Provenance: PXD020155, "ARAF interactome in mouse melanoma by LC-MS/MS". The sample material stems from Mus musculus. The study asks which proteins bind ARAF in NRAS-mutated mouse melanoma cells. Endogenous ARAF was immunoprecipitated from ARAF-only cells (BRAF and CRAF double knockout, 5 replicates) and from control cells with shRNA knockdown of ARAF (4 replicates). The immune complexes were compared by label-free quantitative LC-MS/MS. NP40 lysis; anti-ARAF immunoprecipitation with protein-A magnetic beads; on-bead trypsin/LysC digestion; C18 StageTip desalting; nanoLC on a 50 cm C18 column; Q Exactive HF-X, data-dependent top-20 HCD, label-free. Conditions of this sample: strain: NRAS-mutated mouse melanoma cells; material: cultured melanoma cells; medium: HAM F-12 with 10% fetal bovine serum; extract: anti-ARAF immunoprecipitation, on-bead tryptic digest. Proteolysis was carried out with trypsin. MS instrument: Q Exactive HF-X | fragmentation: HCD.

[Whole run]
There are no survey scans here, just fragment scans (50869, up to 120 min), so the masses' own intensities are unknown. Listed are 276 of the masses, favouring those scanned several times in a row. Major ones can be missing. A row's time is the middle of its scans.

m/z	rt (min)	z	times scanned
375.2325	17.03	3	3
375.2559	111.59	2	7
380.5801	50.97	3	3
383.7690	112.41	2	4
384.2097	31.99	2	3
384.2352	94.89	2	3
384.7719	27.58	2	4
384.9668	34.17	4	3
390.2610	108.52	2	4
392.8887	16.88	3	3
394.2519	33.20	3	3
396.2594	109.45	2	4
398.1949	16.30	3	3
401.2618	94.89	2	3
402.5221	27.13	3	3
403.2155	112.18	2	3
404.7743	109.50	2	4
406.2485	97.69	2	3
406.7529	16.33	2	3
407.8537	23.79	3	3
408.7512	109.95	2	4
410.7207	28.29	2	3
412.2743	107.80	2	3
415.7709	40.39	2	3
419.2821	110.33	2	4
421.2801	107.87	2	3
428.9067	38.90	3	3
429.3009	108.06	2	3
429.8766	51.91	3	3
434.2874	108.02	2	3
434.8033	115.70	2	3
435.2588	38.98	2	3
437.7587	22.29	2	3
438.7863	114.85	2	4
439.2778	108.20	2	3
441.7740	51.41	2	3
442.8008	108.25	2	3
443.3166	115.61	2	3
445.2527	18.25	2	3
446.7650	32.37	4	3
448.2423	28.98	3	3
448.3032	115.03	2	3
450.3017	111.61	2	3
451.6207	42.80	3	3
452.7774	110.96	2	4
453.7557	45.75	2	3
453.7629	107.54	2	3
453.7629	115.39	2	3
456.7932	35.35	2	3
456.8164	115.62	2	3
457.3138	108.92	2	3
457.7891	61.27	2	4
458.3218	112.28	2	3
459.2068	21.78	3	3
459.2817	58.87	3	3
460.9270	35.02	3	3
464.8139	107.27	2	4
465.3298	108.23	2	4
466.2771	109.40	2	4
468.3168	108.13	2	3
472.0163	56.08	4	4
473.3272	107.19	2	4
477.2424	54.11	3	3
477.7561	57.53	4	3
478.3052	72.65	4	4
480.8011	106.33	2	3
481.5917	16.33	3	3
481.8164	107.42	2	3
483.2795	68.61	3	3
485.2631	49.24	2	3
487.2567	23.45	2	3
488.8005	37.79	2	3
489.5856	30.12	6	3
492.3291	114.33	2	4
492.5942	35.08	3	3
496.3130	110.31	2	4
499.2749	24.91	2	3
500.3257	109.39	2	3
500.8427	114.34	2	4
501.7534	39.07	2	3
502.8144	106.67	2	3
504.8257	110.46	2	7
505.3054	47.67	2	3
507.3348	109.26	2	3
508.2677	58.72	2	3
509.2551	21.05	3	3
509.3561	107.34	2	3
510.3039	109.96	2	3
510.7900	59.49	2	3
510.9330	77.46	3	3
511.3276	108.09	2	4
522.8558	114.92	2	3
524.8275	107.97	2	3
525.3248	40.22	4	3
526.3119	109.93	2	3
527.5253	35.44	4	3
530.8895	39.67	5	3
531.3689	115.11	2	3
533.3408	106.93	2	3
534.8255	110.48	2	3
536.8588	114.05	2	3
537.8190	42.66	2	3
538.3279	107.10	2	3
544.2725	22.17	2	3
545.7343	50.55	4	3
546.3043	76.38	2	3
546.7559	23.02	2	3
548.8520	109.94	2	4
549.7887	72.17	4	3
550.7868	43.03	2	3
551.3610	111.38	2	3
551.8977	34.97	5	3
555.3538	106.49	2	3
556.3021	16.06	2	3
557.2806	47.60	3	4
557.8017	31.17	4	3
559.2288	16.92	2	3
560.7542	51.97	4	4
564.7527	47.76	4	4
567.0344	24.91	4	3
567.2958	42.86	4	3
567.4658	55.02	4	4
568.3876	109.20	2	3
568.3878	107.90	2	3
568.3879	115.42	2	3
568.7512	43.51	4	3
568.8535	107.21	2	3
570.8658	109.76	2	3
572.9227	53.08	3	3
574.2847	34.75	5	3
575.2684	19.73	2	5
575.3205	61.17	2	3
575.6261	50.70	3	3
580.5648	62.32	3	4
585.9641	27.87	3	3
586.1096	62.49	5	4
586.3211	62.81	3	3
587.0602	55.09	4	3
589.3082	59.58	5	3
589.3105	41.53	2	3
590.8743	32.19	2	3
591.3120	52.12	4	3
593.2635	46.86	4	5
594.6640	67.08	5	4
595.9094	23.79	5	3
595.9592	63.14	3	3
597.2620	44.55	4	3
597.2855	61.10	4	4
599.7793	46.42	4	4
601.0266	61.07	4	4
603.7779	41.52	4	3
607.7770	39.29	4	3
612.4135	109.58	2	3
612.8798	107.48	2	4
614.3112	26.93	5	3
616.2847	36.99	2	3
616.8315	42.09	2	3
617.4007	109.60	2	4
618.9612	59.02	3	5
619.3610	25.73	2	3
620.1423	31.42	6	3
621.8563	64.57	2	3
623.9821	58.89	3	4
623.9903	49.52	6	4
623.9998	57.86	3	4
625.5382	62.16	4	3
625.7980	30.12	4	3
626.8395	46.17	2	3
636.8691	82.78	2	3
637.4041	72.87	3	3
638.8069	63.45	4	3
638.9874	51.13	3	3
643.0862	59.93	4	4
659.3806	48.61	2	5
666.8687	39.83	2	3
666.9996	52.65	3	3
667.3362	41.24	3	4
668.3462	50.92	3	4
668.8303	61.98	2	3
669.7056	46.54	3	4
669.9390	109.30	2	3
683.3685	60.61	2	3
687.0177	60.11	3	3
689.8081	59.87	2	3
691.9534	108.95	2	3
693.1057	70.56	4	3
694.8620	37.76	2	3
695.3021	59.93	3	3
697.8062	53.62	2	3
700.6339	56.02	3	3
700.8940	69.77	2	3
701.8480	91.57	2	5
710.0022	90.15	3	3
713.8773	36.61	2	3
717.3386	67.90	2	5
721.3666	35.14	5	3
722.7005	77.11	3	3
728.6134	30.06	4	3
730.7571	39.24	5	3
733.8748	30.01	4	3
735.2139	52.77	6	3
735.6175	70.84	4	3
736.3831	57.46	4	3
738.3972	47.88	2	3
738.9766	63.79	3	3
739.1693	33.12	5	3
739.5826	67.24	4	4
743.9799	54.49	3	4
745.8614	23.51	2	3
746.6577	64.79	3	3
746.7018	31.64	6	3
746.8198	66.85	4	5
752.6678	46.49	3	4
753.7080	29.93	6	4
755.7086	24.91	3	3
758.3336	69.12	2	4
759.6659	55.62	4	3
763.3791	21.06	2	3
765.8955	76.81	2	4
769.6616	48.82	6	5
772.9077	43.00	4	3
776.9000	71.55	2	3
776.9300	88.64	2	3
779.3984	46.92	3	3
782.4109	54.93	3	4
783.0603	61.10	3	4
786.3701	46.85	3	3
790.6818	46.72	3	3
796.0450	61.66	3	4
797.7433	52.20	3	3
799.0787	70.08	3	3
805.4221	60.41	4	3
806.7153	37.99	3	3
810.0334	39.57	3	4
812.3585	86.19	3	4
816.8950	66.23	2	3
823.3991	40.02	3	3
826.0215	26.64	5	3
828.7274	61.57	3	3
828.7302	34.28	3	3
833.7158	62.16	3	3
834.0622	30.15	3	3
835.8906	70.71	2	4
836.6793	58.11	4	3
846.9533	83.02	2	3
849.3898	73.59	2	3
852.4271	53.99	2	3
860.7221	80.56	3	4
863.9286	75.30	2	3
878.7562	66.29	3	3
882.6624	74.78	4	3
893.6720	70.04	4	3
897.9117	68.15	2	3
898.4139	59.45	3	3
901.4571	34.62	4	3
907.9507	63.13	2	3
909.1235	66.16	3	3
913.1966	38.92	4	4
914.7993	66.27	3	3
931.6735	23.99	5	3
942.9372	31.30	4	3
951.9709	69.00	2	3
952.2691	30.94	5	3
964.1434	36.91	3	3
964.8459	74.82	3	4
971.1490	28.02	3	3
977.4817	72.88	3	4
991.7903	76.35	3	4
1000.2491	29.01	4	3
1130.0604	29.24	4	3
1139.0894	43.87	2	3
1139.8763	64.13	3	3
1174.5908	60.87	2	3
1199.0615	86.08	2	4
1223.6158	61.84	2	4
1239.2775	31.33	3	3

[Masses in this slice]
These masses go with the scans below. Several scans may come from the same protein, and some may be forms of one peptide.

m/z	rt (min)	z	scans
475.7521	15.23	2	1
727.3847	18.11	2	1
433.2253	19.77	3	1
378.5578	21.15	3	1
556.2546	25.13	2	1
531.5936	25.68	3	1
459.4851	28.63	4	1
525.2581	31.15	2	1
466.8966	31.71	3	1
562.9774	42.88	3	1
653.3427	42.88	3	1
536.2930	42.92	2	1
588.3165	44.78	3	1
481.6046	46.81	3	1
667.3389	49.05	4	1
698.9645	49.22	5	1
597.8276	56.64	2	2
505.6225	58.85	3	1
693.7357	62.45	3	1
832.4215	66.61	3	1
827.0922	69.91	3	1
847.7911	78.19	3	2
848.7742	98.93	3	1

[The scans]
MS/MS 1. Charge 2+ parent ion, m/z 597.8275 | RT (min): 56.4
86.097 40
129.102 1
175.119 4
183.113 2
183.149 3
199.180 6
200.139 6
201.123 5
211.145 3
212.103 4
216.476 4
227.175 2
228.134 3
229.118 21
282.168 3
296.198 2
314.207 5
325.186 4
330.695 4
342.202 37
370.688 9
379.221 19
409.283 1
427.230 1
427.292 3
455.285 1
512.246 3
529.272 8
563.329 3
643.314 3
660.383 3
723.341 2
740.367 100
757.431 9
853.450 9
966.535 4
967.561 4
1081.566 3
Explained peaks: 175.119 y1, 529.272 y4, 643.314 y5, 740.367 y6, 370.688 y6 2+, 853.450 y7, 427.230 y7 2+, 966.535 y8, 1081.566 y9, 229.118 b2, 342.202 b3, 455.285 b4, 512.246 y4-NH3, 723.341 y6-NH3, 201.123 a2, 314.207 a3, 427.292 a4, 183.149 int(IP-CO), 199.180 int(II-CO), 211.145 int(IP), 212.103 int(PN), 227.175 int(II), 86.097 imm L/I
Call: IDIIPNPQER - 0.99
Protein: Heat shock protein HSP 90-beta (Hsp90ab1, P11499)
Probably mixed in: NLPLPPPPPPR, charge 2, m/z 597.85; its peaks: 228.134 b2, 325.186 b3, 563.329 y5, 660.383 y6, 757.431 y7

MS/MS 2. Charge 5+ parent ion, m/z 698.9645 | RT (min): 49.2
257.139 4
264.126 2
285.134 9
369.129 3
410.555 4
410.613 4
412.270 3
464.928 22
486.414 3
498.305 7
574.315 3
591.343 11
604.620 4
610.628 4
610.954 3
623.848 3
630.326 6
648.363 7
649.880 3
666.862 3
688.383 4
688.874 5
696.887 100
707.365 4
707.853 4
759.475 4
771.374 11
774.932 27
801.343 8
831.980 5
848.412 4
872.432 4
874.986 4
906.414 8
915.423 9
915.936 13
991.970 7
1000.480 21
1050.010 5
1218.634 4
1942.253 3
Explained peaks: 412.270 y7 2+, 498.305 y9 2+, 591.343 y11 2+, 648.363 y12 2+, 696.887 y13 2+, 464.928 y13 3+, 774.932 y15 2+, 874.986 y17 2+, 285.134 b2, 801.343 b7, 771.374 b13 2+, 915.423 b16 2+, 610.628 b16 3+, 1000.480 b18 2+, 1050.010 b19 2+, 688.383 y13-NH3 2+, 906.414 b16-H2O 2+, 991.970 b18-NH3 2+, 257.139 a2
Call: HFSVNTDYPRPVQSNSLGVPNGETAPPLKGRR - 0.90
Protein: Tudor domain-containing protein 3 (Tdrd3, Q91W18)

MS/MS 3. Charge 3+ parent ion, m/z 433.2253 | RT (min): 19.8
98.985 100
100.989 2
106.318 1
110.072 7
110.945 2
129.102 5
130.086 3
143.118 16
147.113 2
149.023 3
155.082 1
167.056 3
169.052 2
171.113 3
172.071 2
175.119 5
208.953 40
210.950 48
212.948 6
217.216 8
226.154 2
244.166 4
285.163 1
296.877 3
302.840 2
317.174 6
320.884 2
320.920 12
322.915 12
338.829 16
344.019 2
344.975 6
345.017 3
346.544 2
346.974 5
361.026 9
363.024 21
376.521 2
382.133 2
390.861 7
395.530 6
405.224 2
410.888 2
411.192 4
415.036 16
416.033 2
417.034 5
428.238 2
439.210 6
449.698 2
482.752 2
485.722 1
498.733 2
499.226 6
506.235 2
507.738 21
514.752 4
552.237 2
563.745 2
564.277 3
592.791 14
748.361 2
Explained peaks: 175.119 y1, 317.174 y5 2+, 748.361 y6, 439.210 y7 2+, 507.738 y8 2+, 338.829 y8 3+, 564.277 y9 2+, 376.521 y9 3+, 592.791 y10 2+, 395.530 y10 3+, 171.113 b2, 428.238 y3-NH3, 498.733 y8-H2O 2+, 499.226 y8-NH3 2+, 143.118 a2, 110.072 imm H
Call: LGIHEDSTNRR - 0.99
Protein: Heat shock protein HSP 90-beta (Hsp90ab1, P11499)

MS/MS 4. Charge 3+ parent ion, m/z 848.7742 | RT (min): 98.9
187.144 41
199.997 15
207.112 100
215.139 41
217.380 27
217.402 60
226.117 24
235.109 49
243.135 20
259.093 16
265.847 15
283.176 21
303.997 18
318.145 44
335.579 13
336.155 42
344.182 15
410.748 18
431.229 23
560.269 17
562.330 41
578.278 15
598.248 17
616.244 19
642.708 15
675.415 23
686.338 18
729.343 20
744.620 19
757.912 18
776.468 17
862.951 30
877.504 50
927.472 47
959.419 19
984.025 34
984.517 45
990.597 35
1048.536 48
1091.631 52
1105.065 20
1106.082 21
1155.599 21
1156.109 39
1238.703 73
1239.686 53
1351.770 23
Explained peaks: 562.330 y5, 675.415 y6, 776.468 y7, 877.504 y8, 990.597 y9, 1091.631 y10, 1238.703 y11, 1351.770 y12, 862.951 y15 2+, 927.472 y16 2+, 984.025 y17 2+, 1048.536 y18 2+, 1105.065 y19 2+, 1155.599 y20 2+, 235.109 b2, 336.155 b3, 578.278 b5, 318.145 b3-H2O, 431.229 b4-H2O, 560.269 b5-H2O, 207.112 a2, 187.144 int(TL-CO), 215.139 int(TL), 243.135 int(LE), 259.093 int(EE), 344.182 int(TLE), 1156.109 y20 2+ M+1
Call: SFTLELEEDEIFTLTTLTTGRK - 0.99
Protein: Galactocerebrosidase (Galc, P54818)

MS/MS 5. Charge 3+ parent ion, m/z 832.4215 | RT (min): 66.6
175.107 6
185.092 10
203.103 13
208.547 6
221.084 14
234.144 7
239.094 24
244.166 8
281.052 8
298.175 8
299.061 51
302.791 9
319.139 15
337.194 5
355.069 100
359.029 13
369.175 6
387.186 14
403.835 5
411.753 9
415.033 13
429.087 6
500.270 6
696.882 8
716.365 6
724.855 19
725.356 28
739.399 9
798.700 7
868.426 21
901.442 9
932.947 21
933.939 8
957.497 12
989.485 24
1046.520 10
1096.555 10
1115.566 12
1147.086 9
Explained peaks: 234.144 y2, 868.426 y16 2+, 932.947 y17 2+, 989.485 y18 2+, 1096.555 y20 2+, 1147.086 y21 2+, 203.103 b2, 957.497 y18-CH4SO 2+, 185.092 b2-H2O, 387.186 b4-H2O, 500.270 b5-H2O, 175.107 a2
Call: TTTTLIEPIRLGGISSTEEM[+15.9949]DSK - 0.90
Protein: E3 ubiquitin-protein ligase BRE1B (Rnf40, Q3U319)

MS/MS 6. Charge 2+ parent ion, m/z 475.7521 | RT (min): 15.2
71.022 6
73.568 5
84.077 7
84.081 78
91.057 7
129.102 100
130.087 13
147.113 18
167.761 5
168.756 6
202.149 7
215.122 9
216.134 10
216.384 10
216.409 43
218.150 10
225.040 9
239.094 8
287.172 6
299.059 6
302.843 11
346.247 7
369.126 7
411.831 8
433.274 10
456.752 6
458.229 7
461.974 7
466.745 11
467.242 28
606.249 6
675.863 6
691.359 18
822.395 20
Explained peaks: 147.113 y1, 218.150 y2, 346.247 y3, 433.274 y4, 691.359 y6, 822.395 y7, 129.102 y1-H2O, 130.087 y1-NH3, 466.745 precursor-H2O 2+, 467.242 precursor-NH3 2+, 287.172 int(SKA), 84.081 imm K-NH3
Call: KMEESKAK - 0.99
Protein: Heat shock protein HSP 90-beta (Hsp90ab1, P11499)

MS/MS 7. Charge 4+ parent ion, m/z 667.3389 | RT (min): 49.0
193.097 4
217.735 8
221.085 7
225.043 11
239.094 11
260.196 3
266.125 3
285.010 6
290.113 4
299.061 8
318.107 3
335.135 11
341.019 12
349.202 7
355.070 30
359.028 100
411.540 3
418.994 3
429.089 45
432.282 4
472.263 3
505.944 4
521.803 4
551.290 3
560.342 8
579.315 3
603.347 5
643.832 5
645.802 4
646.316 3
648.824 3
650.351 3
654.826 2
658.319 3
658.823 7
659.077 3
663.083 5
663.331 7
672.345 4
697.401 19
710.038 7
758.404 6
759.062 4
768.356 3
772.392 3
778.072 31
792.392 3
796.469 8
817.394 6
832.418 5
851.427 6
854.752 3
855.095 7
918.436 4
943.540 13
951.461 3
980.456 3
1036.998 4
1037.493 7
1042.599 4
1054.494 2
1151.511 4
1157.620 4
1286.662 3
Explained peaks: 260.196 y2, 432.282 y4, 560.342 y5, 697.401 y6, 349.202 y6 2+, 796.469 y7, 943.540 y8, 472.263 y8 2+, 1042.599 y9, 521.803 y9 2+, 1157.620 y10, 579.315 y10 2+, 1286.662 y11, 643.832 y11 2+, 758.404 y13 2+, 505.944 y13 3+, 672.345 y17 3+, 710.038 y18 3+, 759.062 y19 3+, 778.072 y20 3+, 832.418 y21 3+, 851.427 y22 3+, 335.135 b3, 1151.511 b10, 318.107 b3-NH3, 663.083 precursor-NH3 4+, 663.331 precursor-NH3 4+ M+1
Call: NGYGFINRNDTKEDVFVHQTAIK - 0.99
Protein: Y-box-binding protein 1 (Ybx1, P62960) (or a close relative)

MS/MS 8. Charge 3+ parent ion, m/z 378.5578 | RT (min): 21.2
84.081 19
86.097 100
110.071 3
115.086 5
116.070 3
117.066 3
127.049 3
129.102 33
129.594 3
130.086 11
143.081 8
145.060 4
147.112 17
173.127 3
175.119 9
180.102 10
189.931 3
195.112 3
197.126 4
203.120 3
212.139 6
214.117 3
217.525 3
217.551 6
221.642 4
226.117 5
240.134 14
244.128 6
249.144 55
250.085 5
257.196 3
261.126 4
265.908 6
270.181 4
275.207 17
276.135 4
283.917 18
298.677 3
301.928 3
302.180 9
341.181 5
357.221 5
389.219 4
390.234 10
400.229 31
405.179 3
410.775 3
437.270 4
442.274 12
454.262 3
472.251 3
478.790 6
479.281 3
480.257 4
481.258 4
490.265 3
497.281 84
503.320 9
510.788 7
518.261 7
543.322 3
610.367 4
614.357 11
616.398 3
Explained peaks: 147.112 y1, 275.207 y2, 390.234 y3, 503.320 y4, 616.398 y5, 437.270 y7 2+, 510.788 y8 2+, 261.126 b2, 389.219 b3, 195.112 b3 2+, 518.261 b4, 129.102 y1-H2O, 130.086 y1-NH3, 257.196 y2-H2O, 129.594 y2-NH3 2+, 478.790 y8-CH4SO 2+, 197.126 b2-CH4SO, 454.262 b4-CH4SO, 490.265 a4, 357.221 precursor-CH4SO 3+, 405.179 int(M[+15.9949]KE), 84.081 imm K-NH3, 86.097 imm L/I
Call: LM[+15.9949]KEILDKK - 0.99
Protein: Heat shock protein HSP 90-beta (Hsp90ab1, P11499)

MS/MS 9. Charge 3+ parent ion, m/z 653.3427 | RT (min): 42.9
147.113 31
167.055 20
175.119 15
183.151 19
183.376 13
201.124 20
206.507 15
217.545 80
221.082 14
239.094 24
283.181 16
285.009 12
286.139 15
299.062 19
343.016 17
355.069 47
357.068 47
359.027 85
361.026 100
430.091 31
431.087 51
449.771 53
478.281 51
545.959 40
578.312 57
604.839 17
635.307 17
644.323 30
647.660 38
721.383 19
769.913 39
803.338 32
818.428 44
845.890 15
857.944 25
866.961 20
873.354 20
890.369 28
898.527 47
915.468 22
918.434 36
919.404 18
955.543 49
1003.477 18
Explained peaks: 147.113 y1, 898.527 y8, 449.771 y8 2+, 955.543 y9, 478.281 y9 2+, 857.944 y16 2+, 915.468 y17 2+, 803.338 b7, 890.369 b8, 873.354 b8-NH3, 647.660 precursor-NH3 3+
Call: KDDETVDSLGPLEKGQVK - 0.90
Protein: Cell division cycle protein 23 homolog (Cdc23, Q8BGZ4)

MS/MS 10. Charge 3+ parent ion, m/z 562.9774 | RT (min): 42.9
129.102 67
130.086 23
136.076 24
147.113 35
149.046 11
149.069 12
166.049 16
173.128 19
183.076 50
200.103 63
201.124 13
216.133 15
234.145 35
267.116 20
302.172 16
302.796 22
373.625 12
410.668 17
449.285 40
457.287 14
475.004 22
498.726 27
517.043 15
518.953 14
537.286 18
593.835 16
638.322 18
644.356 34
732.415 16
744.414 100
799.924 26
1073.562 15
Explained peaks: 147.113 y1, 234.145 y2, 732.415 y6, 1073.562 y9, 537.286 y9 2+, 593.835 y10 2+, 644.356 y11 2+, 744.414 y13 2+, 200.103 b2, 129.102 y1-H2O, 130.086 y1-NH3, 216.133 y2-H2O, 799.924 y14-NH3 2+, 183.076 b2-NH3, 173.128 int(SL-CO), 201.124 int(SL), 302.172 int(SLT)
Call: AQSLTLGHFKEQLSK - 0.99
Protein: Axin-2 (Axin2, O88566)

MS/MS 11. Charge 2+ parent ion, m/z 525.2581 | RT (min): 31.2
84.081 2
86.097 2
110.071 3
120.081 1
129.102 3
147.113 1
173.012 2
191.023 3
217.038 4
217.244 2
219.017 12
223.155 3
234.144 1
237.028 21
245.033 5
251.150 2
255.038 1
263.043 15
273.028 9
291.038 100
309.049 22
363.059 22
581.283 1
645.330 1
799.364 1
Explained peaks: 147.113 y1, 234.144 y2, 799.364 y7, 251.150 b2, 129.102 y1-H2O, 223.155 a2, 84.081 imm K-NH3, 86.097 imm L/I, 110.071 imm H, 120.081 imm F
Call: HITEMGFSK - 0.90
Protein: Tudor domain-containing protein 3 (Tdrd3, Q91W18)

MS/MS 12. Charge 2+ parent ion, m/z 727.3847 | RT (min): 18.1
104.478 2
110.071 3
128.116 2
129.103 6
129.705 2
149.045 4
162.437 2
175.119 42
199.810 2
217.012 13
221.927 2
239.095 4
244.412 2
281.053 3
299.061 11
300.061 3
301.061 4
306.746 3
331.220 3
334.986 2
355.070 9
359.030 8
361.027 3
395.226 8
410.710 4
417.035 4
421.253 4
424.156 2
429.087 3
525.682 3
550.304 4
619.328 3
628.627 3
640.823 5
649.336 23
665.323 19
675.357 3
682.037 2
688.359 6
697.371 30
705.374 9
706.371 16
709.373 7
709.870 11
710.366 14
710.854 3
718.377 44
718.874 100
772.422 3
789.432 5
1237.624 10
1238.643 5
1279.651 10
Explained peaks: 175.119 y1, 331.220 y2, 789.432 y6, 395.226 y6 2+, 421.253 b4, 550.304 b5, 665.323 b6, 1279.651 b11, 772.422 y6-NH3, 718.377 precursor-H2O 2+, 718.874 precursor-NH3 2+, 110.071 imm H
Call: LGIHEDSTNRRR - 0.90
Protein: Heat shock protein HSP 90-beta (Hsp90ab1, P11499)

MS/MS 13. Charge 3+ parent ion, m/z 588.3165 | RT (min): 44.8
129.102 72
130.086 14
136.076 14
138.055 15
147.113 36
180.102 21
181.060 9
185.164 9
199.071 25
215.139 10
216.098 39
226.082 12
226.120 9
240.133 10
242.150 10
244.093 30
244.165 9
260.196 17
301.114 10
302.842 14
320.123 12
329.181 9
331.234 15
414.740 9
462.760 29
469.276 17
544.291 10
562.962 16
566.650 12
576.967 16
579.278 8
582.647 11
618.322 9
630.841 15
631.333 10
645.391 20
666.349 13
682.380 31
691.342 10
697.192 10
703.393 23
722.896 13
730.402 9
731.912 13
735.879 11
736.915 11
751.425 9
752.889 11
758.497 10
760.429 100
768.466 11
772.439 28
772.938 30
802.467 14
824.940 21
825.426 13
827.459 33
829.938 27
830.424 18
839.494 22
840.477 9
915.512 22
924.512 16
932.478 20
Explained peaks: 147.113 y1, 260.196 y2, 331.234 y3, 703.393 y6, 802.467 y7, 682.380 y11 2+, 731.912 y12 2+, 760.429 y13 2+, 824.940 y14 2+, 244.093 b2, 301.114 b3, 129.102 y1-H2O, 130.086 y1-NH3, 751.425 y13-H2O 2+, 226.082 b2-H2O, 579.278 b10-H2O 2+, 216.098 a2, 582.647 precursor-NH3 3+, 329.181 int(EKA), 136.076 imm Y
Call: NEGVYRELVDEKALK - 0.99
Protein: Tudor domain-containing protein 3 (Tdrd3, Q91W18)

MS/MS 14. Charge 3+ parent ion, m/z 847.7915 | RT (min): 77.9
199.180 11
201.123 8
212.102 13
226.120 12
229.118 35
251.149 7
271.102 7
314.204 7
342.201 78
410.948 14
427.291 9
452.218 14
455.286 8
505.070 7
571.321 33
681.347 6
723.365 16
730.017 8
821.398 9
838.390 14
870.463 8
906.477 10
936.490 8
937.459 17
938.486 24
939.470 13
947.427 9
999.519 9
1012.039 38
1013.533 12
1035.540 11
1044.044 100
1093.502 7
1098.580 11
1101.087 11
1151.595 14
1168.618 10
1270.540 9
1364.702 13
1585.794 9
Relative to scan 1, this peptide measures about 1346.71 Da heavier. The peaks in common include that scan's b2, b3 and b4. Moved by the same mass, divided by the ion's charge: that scan's y6 2+ to 1044.044 (y19 2+ here).
Explained peaks: 452.218 y4, 723.365 y7, 838.390 y8, 937.459 y9, 1151.595 y11, 938.486 y17 2+, 1044.044 y19 2+, 229.118 b2, 342.201 b3, 455.286 b4, 1012.039 y19-CH4SO 2+, 1035.540 y19-NH3 2+, 201.123 a2, 314.204 a3, 427.291 a4, 212.102 int(PN), 226.120 int(PQ)
Call: IDIIPNPQERTLTLVDTGIGM[+15.9949]TK - 0.90
Protein: Heat shock protein HSP 90-beta (Hsp90ab1, P11499)

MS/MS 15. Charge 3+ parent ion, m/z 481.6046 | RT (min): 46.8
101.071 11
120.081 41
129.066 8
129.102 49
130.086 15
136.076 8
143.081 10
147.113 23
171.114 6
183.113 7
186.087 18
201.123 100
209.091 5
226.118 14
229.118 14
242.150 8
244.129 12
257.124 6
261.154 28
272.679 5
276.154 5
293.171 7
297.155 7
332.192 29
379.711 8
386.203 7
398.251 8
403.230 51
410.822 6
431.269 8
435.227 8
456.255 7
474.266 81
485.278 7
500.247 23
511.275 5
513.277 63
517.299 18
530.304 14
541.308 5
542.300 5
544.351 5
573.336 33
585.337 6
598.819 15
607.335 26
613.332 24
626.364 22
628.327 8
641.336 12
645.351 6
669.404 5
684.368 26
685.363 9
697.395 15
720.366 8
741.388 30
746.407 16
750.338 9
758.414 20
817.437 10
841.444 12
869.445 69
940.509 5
Explained peaks: 147.113 y1, 276.154 y2, 517.299 y4, 645.351 y5, 746.407 y6, 817.437 y7, 398.251 b3, 513.277 b4, 626.364 b5, 697.395 b6, 129.102 y1-H2O, 130.086 y1-NH3, 386.203 y3-H2O, 628.327 y5-NH3, 669.404 a6, 101.071 imm Q
Call: RLQDLATQLQEK - 0.99
Protein: E3 ubiquitin-protein ligase BRE1B (Rnf40, Q3U319)
Probably mixed in: DLDRIAGQVAAANK, charge 3, m/z 481.26; its peaks: 229.118 b2, 261.154 y2, 332.192 y3, 403.230 y4, 474.266 y5, 500.247 b4, 573.336 y6, 613.332 b5, 684.368 b6, 741.388 b7, 758.414 y8, 869.445 b8

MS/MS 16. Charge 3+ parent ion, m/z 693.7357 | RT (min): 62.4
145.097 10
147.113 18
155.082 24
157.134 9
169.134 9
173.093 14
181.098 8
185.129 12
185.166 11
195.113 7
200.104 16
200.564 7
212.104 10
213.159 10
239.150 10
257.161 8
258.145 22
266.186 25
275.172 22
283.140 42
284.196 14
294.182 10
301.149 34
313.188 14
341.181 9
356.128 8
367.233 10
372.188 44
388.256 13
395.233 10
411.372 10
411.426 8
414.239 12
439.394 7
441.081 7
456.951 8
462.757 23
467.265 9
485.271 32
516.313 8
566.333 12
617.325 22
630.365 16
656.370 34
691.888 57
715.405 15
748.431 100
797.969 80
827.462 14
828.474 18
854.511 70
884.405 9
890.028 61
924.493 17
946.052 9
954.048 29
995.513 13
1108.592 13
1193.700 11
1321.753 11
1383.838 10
Explained peaks: 147.113 y1, 275.172 y2, 388.256 y3, 516.313 y4, 715.405 y6, 656.370 y11 2+, 691.888 y12 2+, 748.431 y13 2+, 797.969 y14 2+, 854.511 y15 2+, 890.028 y16 2+, 954.048 y17 2+, 173.093 b2, 301.149 b3, 372.188 b4, 485.271 b5, 257.161 y2-H2O, 258.145 y2-NH3, 155.082 b2-H2O, 283.140 b3-H2O, 467.265 b5-H2O, 566.333 b6-H2O, 145.097 a2, 157.134 int(AL-CO), 185.129 int(AL), 185.166 int(LV-CO), 200.104 int(QA), 213.159 int(LV), 284.196 int(ALV), 313.188 int(QAL)
Call: ATQALVLAPTRELAQQIQK - 0.99
Protein: Eukaryotic initiation factor 4A-I (Eif4a1, P60843)

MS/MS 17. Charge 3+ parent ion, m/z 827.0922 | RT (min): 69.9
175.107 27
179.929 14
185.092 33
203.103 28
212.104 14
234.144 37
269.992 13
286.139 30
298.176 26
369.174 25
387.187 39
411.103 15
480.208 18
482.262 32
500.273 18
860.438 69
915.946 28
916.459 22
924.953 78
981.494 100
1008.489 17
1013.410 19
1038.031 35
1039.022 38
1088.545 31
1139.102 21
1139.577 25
Against scan 5, the neutral mass is about 15.99 Da lighter. The peaks in common include that scan's b2 and y2. Moved by the same mass, divided by the ion's charge: that scan's y16 2+ to 860.438, y17 2+ to 924.953, y18 2+ to 981.494, y20 2+ to 1088.545, y21 2+ to 1139.102.
Explained peaks: 234.144 y2, 480.208 y4, 1013.410 y9, 860.438 y16 2+, 924.953 y17 2+, 981.494 y18 2+, 1038.031 y19 2+, 1088.545 y20 2+, 1139.102 y21 2+, 203.103 b2, 915.946 y17-H2O 2+, 916.459 y17-NH3 2+, 185.092 b2-H2O, 286.139 b3-H2O, 387.187 b4-H2O, 500.273 b5-H2O, 175.107 a2
Call: TTTTLIEPIRLGGISSTEEMDSK - 0.90
Protein: E3 ubiquitin-protein ligase BRE1B (Rnf40, Q3U319)

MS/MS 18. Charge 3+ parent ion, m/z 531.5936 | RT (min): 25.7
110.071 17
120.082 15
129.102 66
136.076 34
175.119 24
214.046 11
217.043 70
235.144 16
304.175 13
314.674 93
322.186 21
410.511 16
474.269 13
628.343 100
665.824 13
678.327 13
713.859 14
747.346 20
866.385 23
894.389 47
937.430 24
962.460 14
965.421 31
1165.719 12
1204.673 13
Explained peaks: 175.119 y1, 474.269 y4, 628.343 y6, 314.674 y6 2+, 665.824 y13 2+, 747.346 y14 2+, 678.327 b6, 894.389 b8, 965.421 b9, 235.144 a2, 136.076 imm Y
Call: VYSRGDSEAPGEVAR - 0.99
Protein: E3 ubiquitin-protein ligase BRE1B (Rnf40, Q3U319)

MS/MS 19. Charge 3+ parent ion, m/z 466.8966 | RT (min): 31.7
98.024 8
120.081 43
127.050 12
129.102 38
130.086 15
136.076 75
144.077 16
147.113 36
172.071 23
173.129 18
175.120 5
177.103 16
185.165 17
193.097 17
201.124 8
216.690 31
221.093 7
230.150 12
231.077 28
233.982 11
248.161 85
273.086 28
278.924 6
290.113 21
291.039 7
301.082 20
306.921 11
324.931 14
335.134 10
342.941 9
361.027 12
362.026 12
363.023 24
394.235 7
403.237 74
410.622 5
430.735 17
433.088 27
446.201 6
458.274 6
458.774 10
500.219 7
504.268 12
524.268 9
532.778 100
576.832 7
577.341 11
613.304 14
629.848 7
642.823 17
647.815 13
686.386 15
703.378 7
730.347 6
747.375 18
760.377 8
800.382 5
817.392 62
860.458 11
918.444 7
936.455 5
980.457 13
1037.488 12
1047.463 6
Explained peaks: 147.113 y1, 248.161 y2, 747.375 y6, 860.458 y7, 430.735 y7 2+, 504.268 y8 2+, 532.778 y9 2+, 642.823 y11 2+, 172.071 b2, 335.134 b3, 129.102 y1-H2O, 130.086 y1-NH3, 230.150 y2-H2O, 730.347 y6-NH3, 524.268 y9-NH3 2+, 144.077 a2, 193.097 int(GY-CO), 221.093 int(GY), 500.219 int(NRND), 120.081 imm F, 136.076 imm Y
Call: NGYGFINRNDTK - 0.99
Protein: Y-box-binding protein 1 (Ybx1, P62960) (or a close relative)

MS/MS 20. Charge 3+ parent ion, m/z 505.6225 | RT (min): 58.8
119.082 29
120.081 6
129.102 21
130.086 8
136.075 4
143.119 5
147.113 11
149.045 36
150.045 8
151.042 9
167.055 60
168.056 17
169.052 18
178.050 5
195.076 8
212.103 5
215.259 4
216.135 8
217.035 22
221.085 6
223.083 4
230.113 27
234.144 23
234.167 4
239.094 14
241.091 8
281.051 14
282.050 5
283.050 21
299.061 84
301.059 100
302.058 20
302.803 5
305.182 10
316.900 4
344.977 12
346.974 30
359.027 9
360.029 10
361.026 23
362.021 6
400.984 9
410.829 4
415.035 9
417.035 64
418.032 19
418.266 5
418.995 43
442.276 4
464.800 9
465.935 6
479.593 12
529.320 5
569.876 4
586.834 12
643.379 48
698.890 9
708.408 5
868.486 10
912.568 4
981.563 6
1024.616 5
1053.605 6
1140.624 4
Explained peaks: 147.113 y1, 234.144 y2, 305.182 y3, 418.266 y4, 464.800 y9 2+, 529.320 y10 2+, 586.834 y11 2+, 643.379 y12 2+, 230.113 b2, 129.102 y1-H2O, 130.086 y1-NH3, 216.135 y2-H2O, 698.890 y13-NH3 2+, 212.103 b2-H2O
Call: TQLDEARGLLLASK - 0.99
Protein: E3 ubiquitin-protein ligase BRE1B (Rnf40, Q3U319)

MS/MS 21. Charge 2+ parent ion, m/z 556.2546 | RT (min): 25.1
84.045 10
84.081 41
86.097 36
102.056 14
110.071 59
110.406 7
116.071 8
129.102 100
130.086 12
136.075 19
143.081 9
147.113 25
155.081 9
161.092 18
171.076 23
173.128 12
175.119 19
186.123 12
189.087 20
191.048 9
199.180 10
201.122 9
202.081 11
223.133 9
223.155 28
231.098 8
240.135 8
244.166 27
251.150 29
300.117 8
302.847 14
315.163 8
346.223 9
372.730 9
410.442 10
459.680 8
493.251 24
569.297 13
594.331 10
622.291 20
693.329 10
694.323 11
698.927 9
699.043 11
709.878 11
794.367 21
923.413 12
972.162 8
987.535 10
Explained peaks: 175.119 y1, 493.251 y4, 622.291 y5, 693.329 y6, 794.367 y7, 923.413 y8, 189.087 b2, 171.076 b2-H2O, 300.117 b3-H2O, 161.092 a2, 84.045 imm E-H2O, 102.056 imm E
Call: STETAENGFR - 0.99
Protein: Axin-2 (Axin2, O88566)

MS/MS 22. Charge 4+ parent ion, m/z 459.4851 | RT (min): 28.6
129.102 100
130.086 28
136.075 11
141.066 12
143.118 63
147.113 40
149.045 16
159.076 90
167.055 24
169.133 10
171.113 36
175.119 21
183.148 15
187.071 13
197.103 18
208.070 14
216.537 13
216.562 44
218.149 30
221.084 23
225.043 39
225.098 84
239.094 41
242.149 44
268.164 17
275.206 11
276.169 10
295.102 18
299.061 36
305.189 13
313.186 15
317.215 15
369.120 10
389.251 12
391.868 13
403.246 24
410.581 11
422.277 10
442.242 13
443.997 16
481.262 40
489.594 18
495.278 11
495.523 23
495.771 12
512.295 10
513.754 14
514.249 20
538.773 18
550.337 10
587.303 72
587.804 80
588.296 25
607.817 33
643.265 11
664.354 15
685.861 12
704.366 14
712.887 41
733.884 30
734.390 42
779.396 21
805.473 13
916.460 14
Explained peaks: 147.113 y1, 275.206 y2, 422.277 y3, 550.337 y5, 779.396 y7, 916.460 y8, 607.817 y11 2+, 664.354 y12 2+, 712.887 y13 2+, 187.071 b2, 129.102 y1-H2O, 130.086 y1-NH3, 513.754 y9-H2O 2+, 514.249 y9-NH3 2+, 704.366 y13-NH3 2+, 159.076 a2, 268.164 int(PLG)
Call: DASHPLGLQHNDGAFKK - 0.99
Protein: Tudor domain-containing protein 3 (Tdrd3, Q91W18)

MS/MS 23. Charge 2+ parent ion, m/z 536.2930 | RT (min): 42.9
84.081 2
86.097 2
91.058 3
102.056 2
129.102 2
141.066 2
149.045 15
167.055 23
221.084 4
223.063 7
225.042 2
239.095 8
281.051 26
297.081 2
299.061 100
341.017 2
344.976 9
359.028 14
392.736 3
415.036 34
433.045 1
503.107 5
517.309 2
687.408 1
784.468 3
Explained peaks: 517.309 y5, 687.408 y7, 784.468 y8, 392.736 y8 2+, 141.066 b2-H2O, 86.097 imm L/I, 102.056 imm E
Call: GTEPGLALSAR - 0.90
Protein: Axin-2 (Axin2, O88566)

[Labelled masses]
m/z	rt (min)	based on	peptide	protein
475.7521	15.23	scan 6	KMEESKAK	Hsp90ab1
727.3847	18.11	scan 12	LGIHEDSTNRRR	Hsp90ab1
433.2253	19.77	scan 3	LGIHEDSTNRR	Hsp90ab1
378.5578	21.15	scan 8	LM[+15.9949]KEILDKK	Hsp90ab1
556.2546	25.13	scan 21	STETAENGFR	Axin2
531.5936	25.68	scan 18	VYSRGDSEAPGEVAR	Rnf40
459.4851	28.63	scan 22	DASHPLGLQHNDGAFKK	Tdrd3
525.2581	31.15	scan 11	HITEMGFSK	Tdrd3
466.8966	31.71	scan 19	NGYGFINRNDTK	Ybx1 (or a close relative)
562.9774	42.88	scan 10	AQSLTLGHFKEQLSK	Axin2
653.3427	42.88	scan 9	KDDETVDSLGPLEKGQVK	Cdc23
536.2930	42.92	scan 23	GTEPGLALSAR	Axin2
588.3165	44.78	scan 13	NEGVYRELVDEKALK	Tdrd3
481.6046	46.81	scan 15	RLQDLATQLQEK	Rnf40
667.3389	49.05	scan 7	NGYGFINRNDTKEDVFVHQTAIK	Ybx1 (or a close relative)
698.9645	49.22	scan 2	HFSVNTDYPRPVQSNSLGVPNGETAPPLKGRR	Tdrd3
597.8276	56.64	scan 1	IDIIPNPQER	Hsp90ab1
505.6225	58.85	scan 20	TQLDEARGLLLASK	Rnf40
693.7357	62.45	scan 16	ATQALVLAPTRELAQQIQK	Eif4a1
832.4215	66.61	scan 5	TTTTLIEPIRLGGISSTEEM[+15.9949]DSK	Rnf40
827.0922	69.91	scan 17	TTTTLIEPIRLGGISSTEEMDSK	Rnf40
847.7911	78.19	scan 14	IDIIPNPQERTLTLVDTGIGM[+15.9949]TK	Hsp90ab1
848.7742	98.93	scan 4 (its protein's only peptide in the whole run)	SFTLELEEDEIFTLTTLTTGRK	Galc (rests on one peptide)

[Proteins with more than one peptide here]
- Scans 1, 3, 6, 8, 12 and 14: 6 peptides of Heat shock protein HSP 90-beta (Hsp90ab1, P11499). These scans cover residues 73-95, 439-450, 552-559 and 566-574 of its 724 residues.
- Scans 2, 11, 13 and 22: 4 peptides of Tudor domain-containing protein 3 (Tdrd3, Q91W18). These scans cover residues 279-302, 482-498 and 567-598 of its 743 residues.
- Scans 5, 15, 17, 18 and 20: 4 peptides of E3 ubiquitin-protein ligase BRE1B (Rnf40, Q3U319). These scans cover residues 28-50, 213-227, 239-250 and 407-420 of its 1001 residues.
- Scans 7 and 19: 2 peptides of Y-box-binding protein 1 (Ybx1, P62960). These scans cover residues 68-90 of its 322 residues. Each could also come from a close relative.
- Scans 10, 21 and 23: 3 peptides of Axin-2 (Axin2, O88566). These scans cover residues 263-272, 583-593 and 780-794 of its 840 residues.